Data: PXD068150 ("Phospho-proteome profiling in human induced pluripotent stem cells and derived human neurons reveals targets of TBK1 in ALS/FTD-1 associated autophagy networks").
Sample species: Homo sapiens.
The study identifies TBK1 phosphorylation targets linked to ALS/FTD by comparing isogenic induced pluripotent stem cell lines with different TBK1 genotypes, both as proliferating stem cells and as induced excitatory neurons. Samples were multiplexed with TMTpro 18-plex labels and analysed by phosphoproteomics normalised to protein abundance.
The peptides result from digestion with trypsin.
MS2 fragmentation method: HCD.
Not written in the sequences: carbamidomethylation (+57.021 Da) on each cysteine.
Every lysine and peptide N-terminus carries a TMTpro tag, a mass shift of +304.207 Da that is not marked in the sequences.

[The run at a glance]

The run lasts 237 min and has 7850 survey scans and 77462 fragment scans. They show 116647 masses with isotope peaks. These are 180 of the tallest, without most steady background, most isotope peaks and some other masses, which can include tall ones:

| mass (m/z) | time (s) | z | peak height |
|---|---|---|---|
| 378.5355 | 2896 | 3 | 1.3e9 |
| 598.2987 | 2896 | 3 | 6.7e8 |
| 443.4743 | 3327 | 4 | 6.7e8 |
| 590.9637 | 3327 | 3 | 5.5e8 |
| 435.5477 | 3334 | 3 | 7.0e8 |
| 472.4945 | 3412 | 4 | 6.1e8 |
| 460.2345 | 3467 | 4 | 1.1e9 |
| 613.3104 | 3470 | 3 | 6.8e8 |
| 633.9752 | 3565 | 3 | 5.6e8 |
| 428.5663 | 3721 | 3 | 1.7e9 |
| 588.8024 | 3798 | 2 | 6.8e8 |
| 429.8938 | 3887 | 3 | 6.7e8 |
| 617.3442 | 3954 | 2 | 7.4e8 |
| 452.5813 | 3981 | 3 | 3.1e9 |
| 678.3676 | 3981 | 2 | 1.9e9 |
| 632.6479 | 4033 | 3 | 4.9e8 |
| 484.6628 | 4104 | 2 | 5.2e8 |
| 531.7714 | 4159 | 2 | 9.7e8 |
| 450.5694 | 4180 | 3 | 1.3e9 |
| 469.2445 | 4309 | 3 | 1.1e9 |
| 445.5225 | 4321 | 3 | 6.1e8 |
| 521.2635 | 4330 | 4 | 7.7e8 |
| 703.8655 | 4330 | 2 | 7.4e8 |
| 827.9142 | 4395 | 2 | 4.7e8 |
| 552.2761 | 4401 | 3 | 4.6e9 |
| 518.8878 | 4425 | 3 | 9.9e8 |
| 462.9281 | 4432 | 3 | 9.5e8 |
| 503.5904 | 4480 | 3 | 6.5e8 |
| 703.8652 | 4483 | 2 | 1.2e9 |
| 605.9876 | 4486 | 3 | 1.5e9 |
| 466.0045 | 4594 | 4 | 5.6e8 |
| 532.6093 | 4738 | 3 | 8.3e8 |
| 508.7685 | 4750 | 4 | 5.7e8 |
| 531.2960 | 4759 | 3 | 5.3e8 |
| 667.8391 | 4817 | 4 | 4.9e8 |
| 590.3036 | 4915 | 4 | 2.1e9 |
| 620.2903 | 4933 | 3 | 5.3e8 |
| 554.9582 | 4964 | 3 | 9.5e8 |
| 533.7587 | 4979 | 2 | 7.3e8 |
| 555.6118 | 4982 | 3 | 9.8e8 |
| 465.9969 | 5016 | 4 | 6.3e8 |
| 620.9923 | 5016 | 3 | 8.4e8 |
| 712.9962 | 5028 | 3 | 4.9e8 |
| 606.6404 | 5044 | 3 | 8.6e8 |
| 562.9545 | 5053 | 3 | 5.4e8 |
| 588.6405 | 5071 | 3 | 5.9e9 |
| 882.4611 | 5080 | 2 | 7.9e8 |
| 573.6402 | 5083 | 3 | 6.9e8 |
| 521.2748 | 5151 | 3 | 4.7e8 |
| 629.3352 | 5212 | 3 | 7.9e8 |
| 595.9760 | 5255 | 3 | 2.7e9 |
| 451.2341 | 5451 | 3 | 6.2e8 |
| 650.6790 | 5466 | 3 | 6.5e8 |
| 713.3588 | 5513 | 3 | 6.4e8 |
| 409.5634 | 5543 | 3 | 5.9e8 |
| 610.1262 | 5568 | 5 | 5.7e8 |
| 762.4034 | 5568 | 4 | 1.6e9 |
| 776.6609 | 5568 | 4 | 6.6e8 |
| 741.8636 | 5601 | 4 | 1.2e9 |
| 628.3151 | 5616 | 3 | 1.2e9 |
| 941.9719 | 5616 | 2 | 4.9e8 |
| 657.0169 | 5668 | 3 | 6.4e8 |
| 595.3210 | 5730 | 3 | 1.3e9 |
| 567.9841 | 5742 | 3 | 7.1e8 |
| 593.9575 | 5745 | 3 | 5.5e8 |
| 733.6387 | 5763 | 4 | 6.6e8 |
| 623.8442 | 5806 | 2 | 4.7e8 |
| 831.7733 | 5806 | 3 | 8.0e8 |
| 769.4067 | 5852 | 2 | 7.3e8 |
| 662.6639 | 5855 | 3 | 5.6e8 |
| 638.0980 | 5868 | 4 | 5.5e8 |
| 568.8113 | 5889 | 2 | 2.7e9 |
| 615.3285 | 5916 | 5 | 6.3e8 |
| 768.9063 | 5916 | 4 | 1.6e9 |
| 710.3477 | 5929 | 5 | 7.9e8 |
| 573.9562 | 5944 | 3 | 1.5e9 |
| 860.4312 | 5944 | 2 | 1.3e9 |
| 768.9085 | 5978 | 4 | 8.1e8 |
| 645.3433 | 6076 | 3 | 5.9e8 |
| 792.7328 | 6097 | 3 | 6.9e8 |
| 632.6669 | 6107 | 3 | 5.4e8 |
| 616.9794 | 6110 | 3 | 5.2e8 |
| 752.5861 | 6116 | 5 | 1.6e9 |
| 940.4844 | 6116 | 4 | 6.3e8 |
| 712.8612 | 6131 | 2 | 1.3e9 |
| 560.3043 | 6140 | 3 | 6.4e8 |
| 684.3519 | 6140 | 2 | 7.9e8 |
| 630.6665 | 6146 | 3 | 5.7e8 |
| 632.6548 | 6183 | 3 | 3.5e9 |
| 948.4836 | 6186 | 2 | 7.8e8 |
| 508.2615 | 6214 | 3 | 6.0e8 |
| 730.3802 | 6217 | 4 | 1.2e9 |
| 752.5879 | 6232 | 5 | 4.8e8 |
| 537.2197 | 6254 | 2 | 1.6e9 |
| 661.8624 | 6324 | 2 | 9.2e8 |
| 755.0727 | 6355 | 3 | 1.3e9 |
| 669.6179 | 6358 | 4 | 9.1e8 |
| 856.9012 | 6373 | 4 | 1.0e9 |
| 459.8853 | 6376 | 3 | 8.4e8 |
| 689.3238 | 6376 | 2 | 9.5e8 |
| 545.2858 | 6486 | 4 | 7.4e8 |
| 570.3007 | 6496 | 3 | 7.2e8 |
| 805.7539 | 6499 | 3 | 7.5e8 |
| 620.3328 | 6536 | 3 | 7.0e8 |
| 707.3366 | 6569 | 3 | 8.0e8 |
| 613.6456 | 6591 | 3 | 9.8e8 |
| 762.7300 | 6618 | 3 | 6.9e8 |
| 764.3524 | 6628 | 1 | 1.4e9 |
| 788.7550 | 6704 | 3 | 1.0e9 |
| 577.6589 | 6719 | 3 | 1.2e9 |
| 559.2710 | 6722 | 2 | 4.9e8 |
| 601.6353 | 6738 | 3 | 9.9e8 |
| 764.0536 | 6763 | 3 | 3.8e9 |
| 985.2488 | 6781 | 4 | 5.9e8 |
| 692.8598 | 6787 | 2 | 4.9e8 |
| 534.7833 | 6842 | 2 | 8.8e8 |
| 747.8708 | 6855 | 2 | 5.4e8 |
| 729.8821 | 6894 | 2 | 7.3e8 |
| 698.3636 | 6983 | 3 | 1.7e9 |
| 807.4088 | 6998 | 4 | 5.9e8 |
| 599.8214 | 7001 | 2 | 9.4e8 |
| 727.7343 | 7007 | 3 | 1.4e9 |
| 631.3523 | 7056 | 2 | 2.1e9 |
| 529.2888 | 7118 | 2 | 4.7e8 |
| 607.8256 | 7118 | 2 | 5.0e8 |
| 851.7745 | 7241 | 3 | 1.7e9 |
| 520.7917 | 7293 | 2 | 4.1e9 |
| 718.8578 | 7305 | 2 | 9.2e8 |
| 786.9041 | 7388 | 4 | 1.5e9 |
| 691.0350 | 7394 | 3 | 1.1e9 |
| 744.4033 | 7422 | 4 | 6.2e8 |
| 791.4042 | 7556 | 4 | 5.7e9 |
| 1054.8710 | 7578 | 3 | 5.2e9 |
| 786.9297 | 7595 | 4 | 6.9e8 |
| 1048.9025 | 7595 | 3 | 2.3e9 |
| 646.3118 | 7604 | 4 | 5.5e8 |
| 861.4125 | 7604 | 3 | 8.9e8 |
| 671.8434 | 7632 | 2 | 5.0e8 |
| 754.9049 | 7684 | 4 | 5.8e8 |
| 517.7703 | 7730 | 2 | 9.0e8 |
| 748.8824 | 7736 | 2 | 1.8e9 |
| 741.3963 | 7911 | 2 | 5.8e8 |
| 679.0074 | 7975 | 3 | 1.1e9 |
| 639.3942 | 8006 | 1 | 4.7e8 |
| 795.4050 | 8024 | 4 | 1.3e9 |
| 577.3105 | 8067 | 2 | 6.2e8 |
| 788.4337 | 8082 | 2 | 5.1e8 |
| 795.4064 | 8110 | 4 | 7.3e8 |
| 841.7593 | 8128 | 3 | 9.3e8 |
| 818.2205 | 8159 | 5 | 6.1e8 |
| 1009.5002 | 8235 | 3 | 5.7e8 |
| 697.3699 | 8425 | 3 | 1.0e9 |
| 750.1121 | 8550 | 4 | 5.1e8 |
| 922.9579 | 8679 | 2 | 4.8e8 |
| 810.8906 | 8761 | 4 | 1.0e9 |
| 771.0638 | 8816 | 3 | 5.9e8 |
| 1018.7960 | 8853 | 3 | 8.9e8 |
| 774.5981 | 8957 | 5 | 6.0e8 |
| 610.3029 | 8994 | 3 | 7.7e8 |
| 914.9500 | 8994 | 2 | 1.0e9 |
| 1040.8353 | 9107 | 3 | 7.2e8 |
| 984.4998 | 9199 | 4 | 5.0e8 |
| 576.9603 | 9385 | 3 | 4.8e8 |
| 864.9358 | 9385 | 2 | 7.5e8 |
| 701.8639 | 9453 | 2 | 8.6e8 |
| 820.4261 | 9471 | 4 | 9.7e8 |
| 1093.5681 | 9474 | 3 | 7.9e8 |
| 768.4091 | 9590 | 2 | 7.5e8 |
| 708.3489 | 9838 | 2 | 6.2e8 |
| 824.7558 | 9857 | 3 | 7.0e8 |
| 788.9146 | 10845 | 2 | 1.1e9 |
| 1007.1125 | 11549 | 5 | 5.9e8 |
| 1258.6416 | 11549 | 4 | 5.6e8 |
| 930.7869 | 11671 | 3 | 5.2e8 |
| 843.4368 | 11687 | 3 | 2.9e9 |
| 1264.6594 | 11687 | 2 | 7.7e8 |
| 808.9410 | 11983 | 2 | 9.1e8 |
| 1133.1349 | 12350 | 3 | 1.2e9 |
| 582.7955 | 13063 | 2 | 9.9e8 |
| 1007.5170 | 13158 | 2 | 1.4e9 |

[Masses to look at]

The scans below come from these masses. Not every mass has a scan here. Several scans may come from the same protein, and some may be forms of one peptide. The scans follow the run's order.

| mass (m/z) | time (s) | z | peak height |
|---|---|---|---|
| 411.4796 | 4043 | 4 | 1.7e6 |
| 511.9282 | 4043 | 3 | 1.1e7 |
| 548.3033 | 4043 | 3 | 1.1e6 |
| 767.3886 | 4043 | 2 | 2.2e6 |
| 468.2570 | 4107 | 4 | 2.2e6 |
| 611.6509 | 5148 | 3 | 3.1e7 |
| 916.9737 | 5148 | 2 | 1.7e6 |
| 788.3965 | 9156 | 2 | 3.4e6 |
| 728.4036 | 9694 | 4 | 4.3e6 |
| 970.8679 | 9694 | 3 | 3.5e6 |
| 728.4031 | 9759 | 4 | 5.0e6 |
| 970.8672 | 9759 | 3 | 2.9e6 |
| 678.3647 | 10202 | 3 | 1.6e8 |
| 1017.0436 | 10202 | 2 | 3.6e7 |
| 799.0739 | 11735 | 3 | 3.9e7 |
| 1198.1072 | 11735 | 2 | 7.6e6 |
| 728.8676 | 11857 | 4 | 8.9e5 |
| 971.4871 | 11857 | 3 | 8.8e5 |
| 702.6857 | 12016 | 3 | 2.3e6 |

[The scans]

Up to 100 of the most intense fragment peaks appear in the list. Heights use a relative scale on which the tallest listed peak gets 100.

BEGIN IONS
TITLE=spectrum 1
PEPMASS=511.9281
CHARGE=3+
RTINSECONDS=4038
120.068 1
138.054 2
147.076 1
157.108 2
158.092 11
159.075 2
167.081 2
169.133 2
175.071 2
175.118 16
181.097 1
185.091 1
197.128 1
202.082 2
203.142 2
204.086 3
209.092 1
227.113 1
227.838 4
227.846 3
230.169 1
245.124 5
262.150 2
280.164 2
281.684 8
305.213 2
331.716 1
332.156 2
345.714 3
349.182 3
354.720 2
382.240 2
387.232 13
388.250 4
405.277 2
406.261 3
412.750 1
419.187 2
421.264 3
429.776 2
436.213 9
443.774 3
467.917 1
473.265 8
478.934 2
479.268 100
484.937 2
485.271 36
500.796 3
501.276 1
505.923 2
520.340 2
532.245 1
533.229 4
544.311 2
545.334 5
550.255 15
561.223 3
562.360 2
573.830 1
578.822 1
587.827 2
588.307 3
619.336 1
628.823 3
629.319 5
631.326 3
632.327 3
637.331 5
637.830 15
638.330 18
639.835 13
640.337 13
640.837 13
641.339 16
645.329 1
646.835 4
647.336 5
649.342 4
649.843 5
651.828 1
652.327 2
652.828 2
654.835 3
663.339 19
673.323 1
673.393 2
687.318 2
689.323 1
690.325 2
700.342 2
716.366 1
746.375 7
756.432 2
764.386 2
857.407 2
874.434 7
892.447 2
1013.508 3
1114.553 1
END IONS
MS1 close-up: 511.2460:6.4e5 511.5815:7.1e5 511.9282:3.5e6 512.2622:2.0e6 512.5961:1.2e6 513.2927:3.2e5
Best candidate: TRQT(+79.97)LNSSSR (confidence 0.99)
Source protein: Isoform 1 of Rho guanine nucleotide exchange factor 7 (ARHGEF7, Q14155-1) (or a close relative)
Identified fragments: 479.268 is precursor-H3PO4+++; 663.339 is y6; 175.118 is y1; 550.255 is y5; 387.232 is b4-H3PO4++; 158.092 is y1-NH3; 436.213 is y4; 281.684 is b2++; 874.434 is y8-H3PO4; 746.375 is y7-H3PO4; 245.124 is y2-NH3; 545.334 is b2-NH3; 533.229 is y5-NH3; 406.261 is b1; 443.774 is b5-H3PO4++; 349.182 is y3; 345.714 is b3++; 500.796 is b6-H3PO4++; 262.150 is y2; 305.213 is whole tag; 673.393 is b3-NH3; 562.360 is b2; 505.923 is precursor-H2O+++; 332.156 is y3-NH3; 157.108 is y1-H2O; 587.827 is b8-H3PO4++; 202.082 is int NS; 544.311 is b7-H3PO4++; 175.071 is int SS; 419.187 is y4-NH3; 645.329 is y6-H2O; 147.076 is int SS-CO; 532.245 is y5-H2O

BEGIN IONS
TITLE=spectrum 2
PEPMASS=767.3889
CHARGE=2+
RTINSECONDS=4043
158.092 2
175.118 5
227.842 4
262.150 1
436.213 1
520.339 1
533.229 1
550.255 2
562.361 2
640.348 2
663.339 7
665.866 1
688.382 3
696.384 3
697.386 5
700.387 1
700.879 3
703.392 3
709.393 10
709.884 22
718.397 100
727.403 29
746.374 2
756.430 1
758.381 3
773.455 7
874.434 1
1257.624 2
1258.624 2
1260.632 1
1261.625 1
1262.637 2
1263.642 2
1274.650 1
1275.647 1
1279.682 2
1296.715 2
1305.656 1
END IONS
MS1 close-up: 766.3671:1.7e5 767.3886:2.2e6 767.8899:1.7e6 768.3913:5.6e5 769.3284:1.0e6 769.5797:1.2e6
The same neutral mass as scan 1, at another charge and at about the same time. Recurring here: that scan's b2, y1, y2, y4, y5 and y6.
Best candidate: TRQT(+79.97)LNSSSR (confidence 0.99)
Source protein: Isoform 1 of Rho guanine nucleotide exchange factor 7 (ARHGEF7, Q14155-1) (or a close relative)
Identified fragments: 718.397 is precursor-H3PO4++; 663.339 is y6; 773.455 is b4-H3PO4; 175.118 is y1; 758.381 is precursor-H2O++; 550.255 is y5; 746.374 is y7-H3PO4; 562.361 is b2; 158.092 is y1-NH3; 874.434 is y8-H3PO4; 436.213 is y4; 533.229 is y5-NH3; 262.150 is y2

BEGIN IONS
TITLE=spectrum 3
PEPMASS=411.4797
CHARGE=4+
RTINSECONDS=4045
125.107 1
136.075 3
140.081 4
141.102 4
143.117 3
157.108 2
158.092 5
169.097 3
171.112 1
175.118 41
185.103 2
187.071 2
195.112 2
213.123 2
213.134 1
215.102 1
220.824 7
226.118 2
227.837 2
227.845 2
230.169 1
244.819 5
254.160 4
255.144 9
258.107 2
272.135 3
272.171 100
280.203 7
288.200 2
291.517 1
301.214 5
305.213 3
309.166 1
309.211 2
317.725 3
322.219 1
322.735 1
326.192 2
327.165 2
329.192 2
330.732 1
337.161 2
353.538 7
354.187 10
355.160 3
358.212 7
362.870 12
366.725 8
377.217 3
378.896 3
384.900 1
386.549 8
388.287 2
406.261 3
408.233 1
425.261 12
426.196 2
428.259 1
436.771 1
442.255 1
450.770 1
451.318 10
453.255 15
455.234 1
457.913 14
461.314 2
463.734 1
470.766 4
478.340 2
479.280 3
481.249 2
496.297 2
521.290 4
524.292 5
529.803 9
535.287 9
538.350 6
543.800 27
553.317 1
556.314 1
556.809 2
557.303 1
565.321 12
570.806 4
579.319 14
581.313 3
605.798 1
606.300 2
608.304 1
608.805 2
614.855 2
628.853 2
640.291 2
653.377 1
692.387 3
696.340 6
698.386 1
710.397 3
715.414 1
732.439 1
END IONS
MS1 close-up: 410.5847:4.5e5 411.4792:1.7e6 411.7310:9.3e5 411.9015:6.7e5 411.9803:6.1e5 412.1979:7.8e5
Best candidate: RRDPAGEAVDPR (confidence 0.99)
Source protein: Zinc finger CCHC domain-containing protein 3 (ZCCHC3, Q9NUD5)
Identified fragments: 272.171 is y2; 175.118 is y1; 543.800 is b7++; 579.319 is b8++; 457.913 is b10+++; 362.870 is b7+++; 535.287 is b7-NH3++; 255.144 is y2-NH3; 366.725 is b3++; 386.549 is b8+++; 358.212 is b3-NH3++; 244.819 is b3+++; 158.092 is y1-NH3; 254.160 is y2-H2O; 570.806 is b8-NH3++; 470.766 is b6-NH3++; 141.102 is int PA-CO; 479.280 is b6++; 143.117 is int AV-CO; 355.160 is int PAGE; 305.213 is whole tag; 169.097 is int PA; 272.135 is int RD; 309.211 is b2++; 226.118 is int PAG; 258.107 is int AGE; 628.853 is b9++; 461.314 is b1; 157.108 is y1-H2O; 187.071 is int GE; 426.196 is int PAGEA; 442.255 is b5-NH3++; 450.770 is b5++; 732.439 is b3; 557.303 is y5; 171.112 is int AV; 715.414 is b3-NH3; 215.102 is int VD

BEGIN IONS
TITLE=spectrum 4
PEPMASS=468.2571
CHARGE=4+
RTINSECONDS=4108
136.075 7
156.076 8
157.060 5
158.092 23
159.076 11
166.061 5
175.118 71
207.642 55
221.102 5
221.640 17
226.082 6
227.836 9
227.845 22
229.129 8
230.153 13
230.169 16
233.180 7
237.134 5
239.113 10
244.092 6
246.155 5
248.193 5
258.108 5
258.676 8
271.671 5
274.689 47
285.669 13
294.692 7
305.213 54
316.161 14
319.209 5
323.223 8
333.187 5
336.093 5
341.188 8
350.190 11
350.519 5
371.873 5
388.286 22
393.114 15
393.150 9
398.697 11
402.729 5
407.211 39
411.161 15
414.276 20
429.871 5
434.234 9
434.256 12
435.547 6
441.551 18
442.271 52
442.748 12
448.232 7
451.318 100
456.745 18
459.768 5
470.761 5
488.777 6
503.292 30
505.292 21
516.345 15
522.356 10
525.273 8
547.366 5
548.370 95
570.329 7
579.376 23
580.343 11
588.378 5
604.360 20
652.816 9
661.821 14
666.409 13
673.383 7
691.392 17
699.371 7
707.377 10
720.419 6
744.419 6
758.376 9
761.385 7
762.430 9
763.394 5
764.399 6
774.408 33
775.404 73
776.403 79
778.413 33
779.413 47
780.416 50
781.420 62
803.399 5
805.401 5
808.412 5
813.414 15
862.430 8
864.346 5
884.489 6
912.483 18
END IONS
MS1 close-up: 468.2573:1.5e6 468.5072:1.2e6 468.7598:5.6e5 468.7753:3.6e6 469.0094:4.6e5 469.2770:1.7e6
Best candidate: HQENVHTGDPK (confidence 0.99)
Source protein: PR domain zinc finger protein 5 (PRDM5, Q9NQX1)
Identified fragments: 451.318 is y1; 548.370 is y2; 305.213 is whole tag; 442.271 is b1; 274.689 is y2++; 407.211 is b4++; 414.276 is a1; 456.745 is b5++; 441.551 is b9+++; 912.483 is b5; 221.640 is b1++; 411.161 is int HTGD; 813.414 is b4; 661.821 is b9++; 285.669 is b2++; 350.190 is b3++; 398.697 is b4-NH3++; 652.816 is b9-H2O++; 434.234 is y9+++; 341.188 is b3-H2O++; 525.273 is b6++; 570.329 is b2; 448.232 is b5-NH3++; 699.371 is b3; 884.489 is a5; 720.419 is y4; 350.519 is b6+++; 470.761 is y6-H2O++

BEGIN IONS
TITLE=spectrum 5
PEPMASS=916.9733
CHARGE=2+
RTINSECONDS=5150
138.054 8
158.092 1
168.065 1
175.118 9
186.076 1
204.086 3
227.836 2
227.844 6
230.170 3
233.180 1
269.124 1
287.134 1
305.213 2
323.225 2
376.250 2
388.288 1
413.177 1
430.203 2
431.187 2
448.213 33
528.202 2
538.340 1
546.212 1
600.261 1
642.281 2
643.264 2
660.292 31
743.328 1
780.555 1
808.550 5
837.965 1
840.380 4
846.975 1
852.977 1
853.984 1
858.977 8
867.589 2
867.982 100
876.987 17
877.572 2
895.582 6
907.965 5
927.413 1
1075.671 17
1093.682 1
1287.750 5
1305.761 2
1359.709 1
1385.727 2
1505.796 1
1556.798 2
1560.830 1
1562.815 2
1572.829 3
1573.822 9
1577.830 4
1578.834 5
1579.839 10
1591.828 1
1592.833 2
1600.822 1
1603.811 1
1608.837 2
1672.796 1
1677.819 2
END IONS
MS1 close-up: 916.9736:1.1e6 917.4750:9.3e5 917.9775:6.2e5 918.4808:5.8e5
Best candidate: AKSPT(+79.97)PDGSER (confidence 0.99)
Source protein: YTH domain-containing protein 1 (YTHDC1, Q96MU7)
Identified fragments: 867.982 is precursor-H3PO4++; 448.213 is y4; 660.292 is y6; 1075.671 is b5-H3PO4; 175.118 is y1; 895.582 is b3; 907.965 is precursor-H2O++; 1287.750 is b7-H3PO4; 808.550 is b2; 840.380 is y8-H3PO4; 430.203 is y4-H2O; 305.213 is whole tag; 376.250 is b1; 1385.727 is b7; 643.264 is y6-NH3; 431.187 is y4-NH3; 642.281 is y6-H2O; 867.589 is a3; 877.572 is b3-H2O; 927.413 is y9-H3PO4; 743.328 is y7-H3PO4; 158.092 is y1-NH3; 546.212 is y5-NH3; 780.555 is a2; 538.340 is b5-H3PO4++; 287.134 is y2-NH3; 1359.709 is y10-H3PO4

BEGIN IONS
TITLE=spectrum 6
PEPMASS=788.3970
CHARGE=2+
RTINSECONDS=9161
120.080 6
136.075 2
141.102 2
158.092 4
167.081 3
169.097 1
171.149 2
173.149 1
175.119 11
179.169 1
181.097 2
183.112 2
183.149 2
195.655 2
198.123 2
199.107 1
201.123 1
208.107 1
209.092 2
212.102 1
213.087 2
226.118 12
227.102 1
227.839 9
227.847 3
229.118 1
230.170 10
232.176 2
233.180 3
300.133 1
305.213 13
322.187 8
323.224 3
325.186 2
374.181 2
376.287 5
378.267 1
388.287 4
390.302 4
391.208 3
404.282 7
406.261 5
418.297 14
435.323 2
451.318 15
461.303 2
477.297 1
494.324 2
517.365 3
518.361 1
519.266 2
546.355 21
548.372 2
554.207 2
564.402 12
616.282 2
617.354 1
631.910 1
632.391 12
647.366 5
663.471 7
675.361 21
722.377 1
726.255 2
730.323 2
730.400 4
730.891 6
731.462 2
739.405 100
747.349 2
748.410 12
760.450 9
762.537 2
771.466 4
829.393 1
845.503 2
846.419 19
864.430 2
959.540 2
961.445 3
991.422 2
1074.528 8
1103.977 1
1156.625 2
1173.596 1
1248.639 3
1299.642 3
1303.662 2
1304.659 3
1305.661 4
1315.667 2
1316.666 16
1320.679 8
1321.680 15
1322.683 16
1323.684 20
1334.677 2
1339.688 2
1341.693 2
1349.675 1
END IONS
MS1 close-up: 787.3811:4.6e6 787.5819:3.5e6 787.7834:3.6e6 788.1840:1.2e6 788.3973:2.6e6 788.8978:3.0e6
Best candidate: VLDVNNQS(+79.97)FR (confidence 0.99)
Source protein: Isoform 2 of Neuroepithelial cell-transforming gene 1 protein (NET1, Q7Z628-2)
Identified fragments: 739.405 is precursor-H3PO4++; 846.419 is y7-H3PO4; 305.213 is whole tag; 632.391 is b3; 175.119 is y1; 322.187 is y2; 1074.528 is y9-H3PO4; 404.282 is b1; 120.080 is Imm-F; 376.287 is a1; 158.092 is y1-NH3; 391.208 is y3-H3PO4; 961.445 is y8-H3PO4; 517.365 is b2; 519.266 is y4-H3PO4; 731.462 is b4; 845.503 is b5; 1156.625 is b8-H3PO4; 959.540 is b6; 374.181 is y6-H3PO4++; 747.349 is y6-H3PO4

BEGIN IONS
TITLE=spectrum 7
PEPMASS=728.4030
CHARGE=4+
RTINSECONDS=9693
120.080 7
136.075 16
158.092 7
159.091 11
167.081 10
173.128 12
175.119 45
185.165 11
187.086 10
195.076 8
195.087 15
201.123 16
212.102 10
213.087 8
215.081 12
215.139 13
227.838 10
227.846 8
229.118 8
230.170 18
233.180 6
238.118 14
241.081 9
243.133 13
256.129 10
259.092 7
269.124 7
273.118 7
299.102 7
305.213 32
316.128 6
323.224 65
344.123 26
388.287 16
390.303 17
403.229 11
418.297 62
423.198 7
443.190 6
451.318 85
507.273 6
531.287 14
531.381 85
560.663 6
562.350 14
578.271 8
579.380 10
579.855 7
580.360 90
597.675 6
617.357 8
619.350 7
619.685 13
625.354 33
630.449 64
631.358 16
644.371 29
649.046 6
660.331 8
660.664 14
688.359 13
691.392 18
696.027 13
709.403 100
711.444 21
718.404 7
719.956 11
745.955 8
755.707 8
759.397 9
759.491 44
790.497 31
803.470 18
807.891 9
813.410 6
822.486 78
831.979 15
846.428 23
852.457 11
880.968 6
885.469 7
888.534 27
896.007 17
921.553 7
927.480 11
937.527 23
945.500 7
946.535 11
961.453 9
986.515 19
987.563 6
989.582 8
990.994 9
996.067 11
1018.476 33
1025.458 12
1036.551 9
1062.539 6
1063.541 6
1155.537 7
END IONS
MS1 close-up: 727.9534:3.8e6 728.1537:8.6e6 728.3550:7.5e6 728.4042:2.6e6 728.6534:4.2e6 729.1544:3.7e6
Best candidate: IIVEETKS(+79.97)N(+0.98)GQTVIEEK (confidence 0.90)
Source protein: Isoform 1 of Rho guanine nucleotide exchange factor 7 (ARHGEF7, Q14155-1) (or a close relative)
Identified fragments: 709.403 is y3; 580.360 is y2; 531.381 is b2; 451.318 is y1; 822.486 is y4; 630.449 is b3; 418.297 is b1; 759.491 is b4; 305.213 is whole tag; 888.534 is b5; 711.444 is b7++; 986.515 is b12-H2O++; 803.470 is b9-H3PO4++; 691.392 is y3-H2O; 896.007 is b11-H3PO4++; 390.303 is a1; 201.123 is int TV; 831.979 is b10-H3PO4++; 562.350 is y2-H2O; 243.133 is int IE; 215.139 is int IE-CO; 173.128 is int TV-CO; 996.067 is b13-H3PO4++; 852.457 is b9++; 946.535 is b12-H3PO4++; 241.081 is int EE-H2O; 989.582 is b6; 745.955 is b8-H3PO4++; 229.118 is int VE; 259.092 is int EE; 921.553 is y5; 880.968 is b10++

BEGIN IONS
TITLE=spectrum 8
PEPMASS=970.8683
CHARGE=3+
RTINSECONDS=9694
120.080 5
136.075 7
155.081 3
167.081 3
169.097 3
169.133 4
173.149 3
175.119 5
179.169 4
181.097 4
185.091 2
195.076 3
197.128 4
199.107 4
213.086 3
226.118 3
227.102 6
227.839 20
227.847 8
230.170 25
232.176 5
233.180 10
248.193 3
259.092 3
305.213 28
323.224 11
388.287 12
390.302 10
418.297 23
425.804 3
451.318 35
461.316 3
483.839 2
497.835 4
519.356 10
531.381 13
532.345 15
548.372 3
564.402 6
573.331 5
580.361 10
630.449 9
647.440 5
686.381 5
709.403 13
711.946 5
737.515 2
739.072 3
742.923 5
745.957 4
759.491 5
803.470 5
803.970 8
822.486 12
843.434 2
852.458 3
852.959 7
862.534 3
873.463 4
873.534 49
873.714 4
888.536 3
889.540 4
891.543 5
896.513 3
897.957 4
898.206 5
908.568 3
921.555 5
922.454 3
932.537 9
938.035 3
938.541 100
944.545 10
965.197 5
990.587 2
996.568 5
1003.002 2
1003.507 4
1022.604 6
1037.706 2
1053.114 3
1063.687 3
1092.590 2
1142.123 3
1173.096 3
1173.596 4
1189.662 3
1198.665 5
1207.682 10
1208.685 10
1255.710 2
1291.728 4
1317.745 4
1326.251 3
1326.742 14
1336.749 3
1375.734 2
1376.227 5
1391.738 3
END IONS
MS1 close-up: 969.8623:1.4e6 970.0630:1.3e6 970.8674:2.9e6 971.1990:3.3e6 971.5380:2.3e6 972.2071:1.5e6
Same neutral mass as scan 7, at another charge and at about the same time. The peaks in common include scan 7's b4, b5, b9++, y1, y2, y3, y4 and y5.
Best candidate: IIVEETKS(+79.97)N(+0.98)GQTVIEEK (confidence 0.90)
Source protein: Isoform 1 of Rho guanine nucleotide exchange factor 7 (ARHGEF7, Q14155-1) (or a close relative)
Identified fragments: 451.318 is y1; 305.213 is whole tag; 418.297 is b1; 709.403 is y3; 531.381 is b2; 822.486 is y4; 1208.685 is y8 isotope; 390.302 is a1; 580.361 is y2; 1207.682 is y8; 630.449 is b3; 803.970 is b9-H3PO4++ isotope; 1022.604 is y6; 759.491 is b4; 803.470 is b9-H3PO4++; 921.555 is y5; 965.197 is precursor-NH3+++; 745.957 is b8-H3PO4++; 888.536 is b5; 1189.662 is y8-H2O; 1391.738 is y10-H3PO4; 852.458 is b9++; 1092.590 is b14-H2O++

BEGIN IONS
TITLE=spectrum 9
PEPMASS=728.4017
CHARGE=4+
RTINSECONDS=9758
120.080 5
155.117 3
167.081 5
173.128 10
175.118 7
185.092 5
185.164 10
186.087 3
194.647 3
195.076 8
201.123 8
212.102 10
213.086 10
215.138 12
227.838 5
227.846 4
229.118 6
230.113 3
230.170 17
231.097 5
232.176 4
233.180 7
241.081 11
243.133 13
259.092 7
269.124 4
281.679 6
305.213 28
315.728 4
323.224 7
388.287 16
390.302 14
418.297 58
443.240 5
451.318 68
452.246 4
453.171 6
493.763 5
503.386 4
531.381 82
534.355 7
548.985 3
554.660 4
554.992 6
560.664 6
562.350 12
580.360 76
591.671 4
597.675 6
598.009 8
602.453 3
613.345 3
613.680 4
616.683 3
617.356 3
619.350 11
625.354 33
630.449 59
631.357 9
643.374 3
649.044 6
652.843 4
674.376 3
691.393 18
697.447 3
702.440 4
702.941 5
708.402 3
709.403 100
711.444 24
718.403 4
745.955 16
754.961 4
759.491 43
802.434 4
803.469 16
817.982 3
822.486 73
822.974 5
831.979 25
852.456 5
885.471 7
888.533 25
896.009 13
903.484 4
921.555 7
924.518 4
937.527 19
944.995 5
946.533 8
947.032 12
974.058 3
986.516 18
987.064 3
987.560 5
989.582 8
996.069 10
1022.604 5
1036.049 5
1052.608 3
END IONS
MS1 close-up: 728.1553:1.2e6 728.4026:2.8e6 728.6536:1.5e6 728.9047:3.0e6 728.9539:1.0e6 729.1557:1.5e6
The same precursor as scan 7. A modification may sit on another residue here, which would move the fragments between the two sites. The peaks in common include that scan's b5, b6, b7++, y1, y2, y3, y4 and y5.
Best candidate: IIVEETKSN(+0.98)GQT(+79.97)VIEEK (confidence 0.85)
Source protein: Isoform 1 of Rho guanine nucleotide exchange factor 7 (ARHGEF7, Q14155-1) (or a close relative)
Identified fragments: 709.403 is y3; 531.381 is b2; 580.360 is y2; 822.486 is y4; 451.318 is y1; 630.449 is b3; 418.297 is b1; 759.491 is b4; 305.213 is whole tag; 831.979 is b10-H2O++; 888.533 is b5; 711.444 is b7++; 986.516 is b12-H2O++; 691.393 is y3-H2O; 745.955 is b8-H2O++; 803.469 is b9-H2O++; 390.302 is a1; 896.009 is b11-H2O++; 243.133 is int IE; 215.138 is int IE-CO; 947.032 is b12-H3PO4++ isotope; 562.350 is y2-H2O; 241.081 is int EE-H2O; 996.069 is b13-H3PO4++; 213.086 is int ET-H2O; 946.533 is b12-H3PO4++; 989.582 is b6; 201.123 is int VE-CO; 534.355 is int TK; 259.092 is int EE; 921.555 is y5; 281.679 is y2-H2O++; 229.118 is int VE; 702.941 is b7-H2O++ isotope; 231.097 is int ET; 1036.049 is b13-H2O++; 503.386 is a2; 702.440 is b7-H2O++; 754.961 is b8++; 186.087 is int GQ; 602.453 is a3; 1052.608 is b14-H3PO4++

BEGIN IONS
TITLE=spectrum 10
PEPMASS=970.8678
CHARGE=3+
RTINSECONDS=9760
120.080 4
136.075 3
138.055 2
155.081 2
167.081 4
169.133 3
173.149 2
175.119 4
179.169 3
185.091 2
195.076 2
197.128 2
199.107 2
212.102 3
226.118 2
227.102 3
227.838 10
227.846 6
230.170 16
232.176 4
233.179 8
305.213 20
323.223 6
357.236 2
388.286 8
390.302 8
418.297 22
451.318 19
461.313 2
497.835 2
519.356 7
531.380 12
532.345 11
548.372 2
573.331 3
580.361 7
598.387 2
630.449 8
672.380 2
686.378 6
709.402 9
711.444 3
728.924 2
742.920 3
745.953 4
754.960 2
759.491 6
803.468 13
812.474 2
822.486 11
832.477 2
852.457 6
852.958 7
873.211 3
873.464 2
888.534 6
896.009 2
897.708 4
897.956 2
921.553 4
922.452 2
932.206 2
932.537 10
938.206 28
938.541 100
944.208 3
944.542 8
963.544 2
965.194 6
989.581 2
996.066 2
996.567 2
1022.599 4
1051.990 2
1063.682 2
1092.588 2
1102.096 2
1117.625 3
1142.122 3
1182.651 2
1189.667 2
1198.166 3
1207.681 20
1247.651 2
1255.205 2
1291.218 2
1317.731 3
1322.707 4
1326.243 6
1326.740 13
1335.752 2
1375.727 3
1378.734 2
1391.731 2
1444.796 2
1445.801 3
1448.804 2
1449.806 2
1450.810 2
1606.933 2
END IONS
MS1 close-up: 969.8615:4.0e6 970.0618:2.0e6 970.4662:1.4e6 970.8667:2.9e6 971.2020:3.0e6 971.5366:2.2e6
The same neutral mass as scan 7, in a different charge state. Recurring here: that scan's b6, b7++, b9++, y1, y2, y3, y4 and y5.
Best candidate: IIVEETKS(+79.97)N(+0.98)GQTVIEEK (confidence 0.90)
Source protein: Isoform 1 of Rho guanine nucleotide exchange factor 7 (ARHGEF7, Q14155-1) (or a close relative)
Identified fragments: 938.206 is precursor-H3PO4+++; 418.297 is b1; 305.213 is whole tag; 1207.681 is y8; 451.318 is y1; 803.468 is b9-H3PO4++; 531.380 is b2; 822.486 is y4; 709.402 is y3; 390.302 is a1; 630.449 is b3; 580.361 is y2; 852.958 is b9++ isotope; 965.194 is precursor-NH3+++; 759.491 is b4; 852.457 is b9++; 888.534 is b5; 1022.599 is y6; 1322.707 is y9; 921.553 is y5; 745.953 is b8-H3PO4++; 1198.166 is y16-H3PO4++; 711.444 is b7++; 1189.667 is y8-H2O; 996.567 is b13-H3PO4++ isotope; 1092.588 is b14-H2O++; 989.581 is b6; 1391.731 is y10-H3PO4; 896.009 is b11-H3PO4++; 996.066 is b13-H3PO4++

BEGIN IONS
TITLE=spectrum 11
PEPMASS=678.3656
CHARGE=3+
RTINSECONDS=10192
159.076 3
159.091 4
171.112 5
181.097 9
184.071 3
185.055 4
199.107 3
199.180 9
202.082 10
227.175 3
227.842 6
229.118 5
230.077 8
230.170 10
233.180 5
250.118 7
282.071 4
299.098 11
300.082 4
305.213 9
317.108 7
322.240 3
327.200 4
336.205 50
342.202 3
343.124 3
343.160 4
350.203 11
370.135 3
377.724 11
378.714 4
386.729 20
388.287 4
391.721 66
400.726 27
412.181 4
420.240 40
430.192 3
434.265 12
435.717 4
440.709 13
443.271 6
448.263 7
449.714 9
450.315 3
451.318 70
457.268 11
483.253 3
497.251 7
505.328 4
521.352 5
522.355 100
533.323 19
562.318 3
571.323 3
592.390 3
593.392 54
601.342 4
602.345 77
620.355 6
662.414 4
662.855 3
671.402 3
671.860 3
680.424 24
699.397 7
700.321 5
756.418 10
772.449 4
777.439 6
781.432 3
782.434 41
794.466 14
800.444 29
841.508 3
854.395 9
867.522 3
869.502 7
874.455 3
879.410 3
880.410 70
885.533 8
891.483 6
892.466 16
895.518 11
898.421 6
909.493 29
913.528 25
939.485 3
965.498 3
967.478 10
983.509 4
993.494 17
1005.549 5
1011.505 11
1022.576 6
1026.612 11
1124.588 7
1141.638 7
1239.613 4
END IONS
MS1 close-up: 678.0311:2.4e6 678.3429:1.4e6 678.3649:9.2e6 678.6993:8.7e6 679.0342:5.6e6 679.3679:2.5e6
Best candidate: DLS(+79.97)PTLIDNSAAK (confidence 0.99)
Source protein: CTTNBP2 N-terminal-like protein (CTTNBP2NL, Q9P2B4)
Identified fragments: 522.355 is y2; 602.345 is b3-H3PO4; 451.318 is y1; 880.410 is b5-H2O; 593.392 is y3; 420.240 is b1; 800.444 is b5-H3PO4; 909.493 is y6; 913.528 is b6-H3PO4; 680.424 is y4; 533.323 is b2; 993.494 is b6-H2O; 892.466 is y6-NH3; 794.466 is y5; 1011.505 is b6; 1026.612 is b7-H3PO4; 299.098 is int DNS-H2O; 202.082 is int NS; 199.180 is int LI-CO; 181.097 is int PT-H2O; 305.213 is whole tag; 230.077 is int DN; 1124.588 is b7; 1141.638 is b8-H3PO4; 317.108 is int DNS; 699.397 is b4-H3PO4; 898.421 is b5; 777.439 is y5-NH3; 1022.576 is y7; 891.483 is y6-H2O; 229.118 is int ID; 700.321 is b3; 1005.549 is y7-NH3; 171.112 is int PT-CO; 343.160 is int IDN; 505.328 is a2; 983.509 is a6; 1239.613 is b8; 662.414 is y4-H2O; 184.071 is int NS-H2O; 430.192 is int IDNS; 342.202 is int LID; 159.076 is int SA; 199.107 is int PT; 227.175 is int LI

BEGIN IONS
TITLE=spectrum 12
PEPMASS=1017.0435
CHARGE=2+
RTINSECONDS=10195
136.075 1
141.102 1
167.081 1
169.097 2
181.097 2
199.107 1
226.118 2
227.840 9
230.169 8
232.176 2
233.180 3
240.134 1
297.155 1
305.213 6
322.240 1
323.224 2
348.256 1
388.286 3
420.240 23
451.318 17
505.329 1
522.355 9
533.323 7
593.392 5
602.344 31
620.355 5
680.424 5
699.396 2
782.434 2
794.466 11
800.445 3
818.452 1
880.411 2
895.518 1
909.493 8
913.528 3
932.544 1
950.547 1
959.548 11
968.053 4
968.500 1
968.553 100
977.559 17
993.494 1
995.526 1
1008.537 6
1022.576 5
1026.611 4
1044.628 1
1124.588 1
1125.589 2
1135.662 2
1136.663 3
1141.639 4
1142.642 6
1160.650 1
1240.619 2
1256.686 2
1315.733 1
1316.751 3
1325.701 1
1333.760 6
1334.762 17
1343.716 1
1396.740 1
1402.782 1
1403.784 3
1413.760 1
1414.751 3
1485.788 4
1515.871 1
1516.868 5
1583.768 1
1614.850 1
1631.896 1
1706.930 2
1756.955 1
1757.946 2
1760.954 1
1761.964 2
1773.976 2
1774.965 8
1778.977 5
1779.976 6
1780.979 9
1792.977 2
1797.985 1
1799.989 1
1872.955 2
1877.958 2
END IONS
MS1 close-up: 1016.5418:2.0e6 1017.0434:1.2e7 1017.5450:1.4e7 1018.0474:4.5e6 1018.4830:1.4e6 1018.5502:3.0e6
Same neutral mass as scan 11, at another charge and at about the same time. The peaks in common include scan 11's b7, y1, y2, y3, y4, y5, y6 and y7.
Best candidate: DLS(+79.97)PTLIDNSAAK (confidence 0.99)
Source protein: CTTNBP2 N-terminal-like protein (CTTNBP2NL, Q9P2B4)
Identified fragments: 602.344 is b3-H3PO4; 420.240 is b1; 451.318 is y1; 794.466 is y5; 522.355 is y2; 909.493 is y6; 533.323 is b2; 305.213 is whole tag; 1333.760 is y10; 593.392 is y3; 1022.576 is y7; 680.424 is y4; 1026.611 is b7-H3PO4; 1141.639 is b8-H3PO4; 968.053 is precursor-H3PO4++; 913.528 is b6-H3PO4; 800.445 is b5-H3PO4; 699.396 is b4-H3PO4; 1135.662 is y8; 880.411 is b5-H2O; 1125.589 is b7 isotope; 505.329 is a2; 1515.871 is y12-H3PO4; 1413.760 is b11-H3PO4; 1402.782 is y11-H3PO4; 993.494 is b6-H2O; 1124.588 is b7

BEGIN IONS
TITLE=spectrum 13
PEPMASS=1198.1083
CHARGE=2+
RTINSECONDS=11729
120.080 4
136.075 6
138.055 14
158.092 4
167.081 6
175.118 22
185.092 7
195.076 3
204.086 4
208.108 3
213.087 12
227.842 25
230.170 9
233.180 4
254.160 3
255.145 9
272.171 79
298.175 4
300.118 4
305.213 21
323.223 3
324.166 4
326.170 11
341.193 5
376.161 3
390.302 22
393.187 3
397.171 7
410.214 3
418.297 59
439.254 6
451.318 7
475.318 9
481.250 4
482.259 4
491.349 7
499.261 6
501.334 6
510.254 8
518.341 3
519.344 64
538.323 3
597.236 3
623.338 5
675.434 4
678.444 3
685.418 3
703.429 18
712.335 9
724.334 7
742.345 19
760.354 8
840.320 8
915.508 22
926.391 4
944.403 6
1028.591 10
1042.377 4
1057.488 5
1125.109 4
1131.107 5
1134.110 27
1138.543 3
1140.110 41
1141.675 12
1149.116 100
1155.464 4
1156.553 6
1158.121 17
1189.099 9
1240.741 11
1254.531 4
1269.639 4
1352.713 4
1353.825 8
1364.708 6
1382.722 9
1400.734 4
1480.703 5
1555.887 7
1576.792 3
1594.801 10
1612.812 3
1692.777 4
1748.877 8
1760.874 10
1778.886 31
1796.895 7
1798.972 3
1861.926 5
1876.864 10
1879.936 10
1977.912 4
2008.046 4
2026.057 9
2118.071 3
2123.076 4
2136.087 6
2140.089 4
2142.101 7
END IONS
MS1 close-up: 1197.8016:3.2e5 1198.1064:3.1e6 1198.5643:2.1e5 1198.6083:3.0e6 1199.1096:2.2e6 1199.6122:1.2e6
Best candidate: LTPSPDIIVLSDNEASS(+79.97)PR (confidence 0.99)
Source protein: Transcriptional repressor p66-beta (GATAD2B, Q8WXI9)
Identified fragments: 1149.116 is precursor-H3PO4++; 272.171 is y2; 519.344 is b2; 418.297 is b1; 1778.886 is y17-H3PO4; 390.302 is a1; 915.508 is b6; 175.118 is y1; 305.213 is whole tag; 742.345 is y7-H3PO4; 703.429 is b4; 213.087 is int PD; 1141.675 is b8; 1240.741 is b9; 326.170 is int PDI; 1594.801 is y15-H3PO4; 1028.591 is b7; 1879.936 is y18-H3PO4; 1876.864 is y17; 1382.722 is y13-H3PO4; 1189.099 is precursor-H2O++; 2026.057 is b17-H3PO4; 255.145 is y2-NH3; 840.320 is y7; 1353.825 is b10; 510.254 is int PSPDI; 1555.887 is b12; 397.171 is int PSPD; 491.349 is a2; 185.092 is int PS; 501.334 is b2-H2O; 167.081 is int PS-H2O; 439.254 is int PDII; 499.261 is y5-H3PO4; 944.403 is y9-H3PO4; 1156.553 is y11-H3PO4; 1057.488 is y10-H3PO4; 623.338 is int PSPDII; 1480.703 is y13; 341.193 is y3-H3PO4; 158.092 is y1-NH3; 1692.777 is y15; 300.118 is int SPD; 1269.639 is y12-H3PO4; 675.434 is a4; 1042.377 is y9; 1977.912 is y18; 1155.464 is y10; 1254.531 is y11; 597.236 is y5; 254.160 is y2-H2O; 1798.972 is b14; 538.323 is int PDIIV; 685.418 is b4-H2O

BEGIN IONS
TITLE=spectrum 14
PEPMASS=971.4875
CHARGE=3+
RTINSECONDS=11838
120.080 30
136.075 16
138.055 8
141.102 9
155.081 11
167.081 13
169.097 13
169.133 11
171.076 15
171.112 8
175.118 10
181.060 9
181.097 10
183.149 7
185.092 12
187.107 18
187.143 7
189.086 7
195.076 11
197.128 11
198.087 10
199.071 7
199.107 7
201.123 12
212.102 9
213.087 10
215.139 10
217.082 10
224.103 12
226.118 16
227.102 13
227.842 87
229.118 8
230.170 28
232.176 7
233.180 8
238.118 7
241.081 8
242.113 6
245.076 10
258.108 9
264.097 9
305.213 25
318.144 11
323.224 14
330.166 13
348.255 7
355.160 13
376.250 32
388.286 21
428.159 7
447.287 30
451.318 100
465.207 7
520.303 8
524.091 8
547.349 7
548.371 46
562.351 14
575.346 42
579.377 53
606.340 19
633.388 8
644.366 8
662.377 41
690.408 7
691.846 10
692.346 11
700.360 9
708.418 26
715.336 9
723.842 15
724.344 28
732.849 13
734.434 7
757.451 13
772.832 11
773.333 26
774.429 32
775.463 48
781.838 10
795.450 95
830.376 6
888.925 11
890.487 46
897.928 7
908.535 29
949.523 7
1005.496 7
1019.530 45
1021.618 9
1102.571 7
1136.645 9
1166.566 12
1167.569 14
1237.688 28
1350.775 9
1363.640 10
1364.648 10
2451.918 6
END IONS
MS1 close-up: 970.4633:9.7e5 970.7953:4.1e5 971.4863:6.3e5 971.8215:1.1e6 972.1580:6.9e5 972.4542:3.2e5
Best candidate: AAQSLDEM(+15.99)S(+79.97)QTITDLLSEQK (confidence 0.85); else AAQSLDEM(+15.99)SQT(+79.97)ITDLLSEQK (confidence 0.10)
Positional isomers that this scan does not fully resolve.
Source protein: RB1-inducible coiled-coil protein 1 (RB1CC1, Q8TDY2)
Identified fragments for the first candidate: 451.318 is y1; 795.450 is y4; 579.377 is y2; 775.463 is b5; 890.487 is b6; 1019.530 is b7; 575.346 is b3; 662.377 is b4; 376.250 is b1; 447.287 is b2; 908.535 is y5; 1237.688 is y8; 708.418 is y3; 305.213 is whole tag; 1167.569 is b8 isotope; 562.351 is y2-NH3; 330.166 is int ITD; 757.451 is b5-H2O; 1166.566 is b8; 201.123 is int SL; 197.128 is int TI-H2O; 215.139 is int TI; 1364.648 is b10-H3PO4 isotope; 217.082 is int TD; 1363.640 is b10-H3PO4; 245.076 is int DE; 1021.618 is y6; 1350.775 is y9; 1136.645 is y7; 258.108 is int EQ; 229.118 is int LD; 644.366 is b4-H2O; 690.408 is y3-H2O; 348.255 is a1; 189.086 is int TD-CO; 199.071 is int TD-H2O; 547.349 is a3; 187.143 is int TI-CO; 1102.571 is b8-CH4SO

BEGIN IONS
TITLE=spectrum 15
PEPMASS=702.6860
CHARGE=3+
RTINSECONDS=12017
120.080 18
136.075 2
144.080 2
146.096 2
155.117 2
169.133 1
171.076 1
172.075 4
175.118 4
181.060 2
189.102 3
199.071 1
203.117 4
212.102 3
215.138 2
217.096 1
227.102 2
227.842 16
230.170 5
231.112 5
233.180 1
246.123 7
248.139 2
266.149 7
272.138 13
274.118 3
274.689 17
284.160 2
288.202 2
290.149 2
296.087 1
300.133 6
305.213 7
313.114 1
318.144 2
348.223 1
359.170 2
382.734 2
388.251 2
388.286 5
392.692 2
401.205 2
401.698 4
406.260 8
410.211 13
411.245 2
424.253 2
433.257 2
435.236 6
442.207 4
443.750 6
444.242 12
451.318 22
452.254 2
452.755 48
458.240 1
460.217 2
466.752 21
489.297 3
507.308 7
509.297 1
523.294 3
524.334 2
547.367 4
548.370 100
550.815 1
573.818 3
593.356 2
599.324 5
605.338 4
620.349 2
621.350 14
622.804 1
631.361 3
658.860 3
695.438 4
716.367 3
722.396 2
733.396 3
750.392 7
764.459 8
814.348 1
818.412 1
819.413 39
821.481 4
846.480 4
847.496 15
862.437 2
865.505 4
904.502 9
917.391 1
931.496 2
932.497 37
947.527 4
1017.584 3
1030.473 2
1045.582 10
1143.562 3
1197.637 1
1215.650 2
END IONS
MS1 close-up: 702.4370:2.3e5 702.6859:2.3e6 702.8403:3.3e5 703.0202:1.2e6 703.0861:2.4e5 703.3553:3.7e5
Best candidate: TTNES(+79.97)LLTS(+79.97)FPK (confidence 0.99)
Source protein: RB1-inducible coiled-coil protein 1 (RB1CC1, Q8TDY2)
Identified fragments: 548.370 is y2; 819.413 is b5-H3PO4; 932.497 is b6-H3PO4; 451.318 is y1; 120.080 is Imm-F; 274.689 is y2++; 621.350 is b3; 1045.582 is b7-H3PO4; 406.260 is b1; 764.459 is y4-H3PO4; 305.213 is whole tag; 507.308 is b2; 750.392 is b4; 695.438 is y3; 865.505 is y5-H3PO4; 1143.562 is b7; 489.297 is b2-H2O; 382.734 is y4-H3PO4++; 215.138 is int LT; 1030.473 is b6; 862.437 is y4; 593.356 is a3; 722.396 is a4; 433.257 is y5-H3PO4++; 348.223 is y3++; 917.391 is b5

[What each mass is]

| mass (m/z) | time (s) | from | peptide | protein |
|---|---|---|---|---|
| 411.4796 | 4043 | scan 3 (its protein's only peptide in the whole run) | RRDPAGEAVDPR | ZCCHC3 (rests on one peptide) |
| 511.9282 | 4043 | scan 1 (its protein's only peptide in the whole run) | TRQT(+79.97)LNSSSR | ARHGEF7 (or a close relative) (rests on one peptide) |
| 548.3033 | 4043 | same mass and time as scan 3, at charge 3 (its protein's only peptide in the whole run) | RRDPAGEAVDPR | ZCCHC3 (rests on one peptide) |
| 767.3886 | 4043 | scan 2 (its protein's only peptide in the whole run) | TRQT(+79.97)LNSSSR | ARHGEF7 (or a close relative) (rests on one peptide) |
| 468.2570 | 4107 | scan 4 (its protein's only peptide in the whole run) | HQENVHTGDPK | PRDM5 (rests on one peptide) |
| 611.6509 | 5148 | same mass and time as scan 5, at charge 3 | AKSPT(+79.97)PDGSER | YTHDC1 |
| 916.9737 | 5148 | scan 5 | AKSPT(+79.97)PDGSER | YTHDC1 |
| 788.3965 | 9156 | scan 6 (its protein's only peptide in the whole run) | VLDVNNQS(+79.97)FR | NET1 (rests on one peptide) |
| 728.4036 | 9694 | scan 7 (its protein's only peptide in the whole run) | IIVEETKS(+79.97)N(+0.98)GQTVIEEK | ARHGEF7 (or a close relative) (rests on one peptide) |
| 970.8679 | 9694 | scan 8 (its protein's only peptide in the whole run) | IIVEETKS(+79.97)N(+0.98)GQTVIEEK | ARHGEF7 (or a close relative) (rests on one peptide) |
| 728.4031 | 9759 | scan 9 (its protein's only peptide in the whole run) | IIVEETKSN(+0.98)GQT(+79.97)VIEEK | ARHGEF7 (or a close relative) (rests on one peptide) |
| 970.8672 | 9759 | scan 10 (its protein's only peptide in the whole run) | IIVEETKS(+79.97)N(+0.98)GQTVIEEK | ARHGEF7 (or a close relative) (rests on one peptide) |
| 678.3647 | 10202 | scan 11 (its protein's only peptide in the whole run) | DLS(+79.97)PTLIDNSAAK | CTTNBP2NL (rests on one peptide) |
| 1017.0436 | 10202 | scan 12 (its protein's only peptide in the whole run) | DLS(+79.97)PTLIDNSAAK | CTTNBP2NL (rests on one peptide) |
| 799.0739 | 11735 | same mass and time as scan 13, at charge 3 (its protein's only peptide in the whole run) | LTPSPDIIVLSDNEASS(+79.97)PR | GATAD2B (rests on one peptide) |
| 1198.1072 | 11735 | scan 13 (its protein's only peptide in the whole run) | LTPSPDIIVLSDNEASS(+79.97)PR | GATAD2B (rests on one peptide) |
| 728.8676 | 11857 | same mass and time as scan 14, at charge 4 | AAQSLDEM(+15.99)S(+79.97)QTITDLLSEQK (site uncertain) | RB1CC1 |
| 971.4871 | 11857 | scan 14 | AAQSLDEM(+15.99)S(+79.97)QTITDLLSEQK (site uncertain) | RB1CC1 |
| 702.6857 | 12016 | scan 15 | TTNES(+79.97)LLTS(+79.97)FPK | RB1CC1 |

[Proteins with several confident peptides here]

- Scans 1, 2, 7, 8, 9 and 10: 2 peptides of Isoform 1 of Rho guanine nucleotide exchange factor 7 (ARHGEF7, Q14155-1). These scans cover residues 548-557 and 572-588 of its 646 residues. Each could also come from a close relative.
- Scans 14 and 15: 2 peptides of RB1-inducible coiled-coil protein 1 (RB1CC1, Q8TDY2). These scans cover residues 249-260 and 621-640 of its 1594 residues.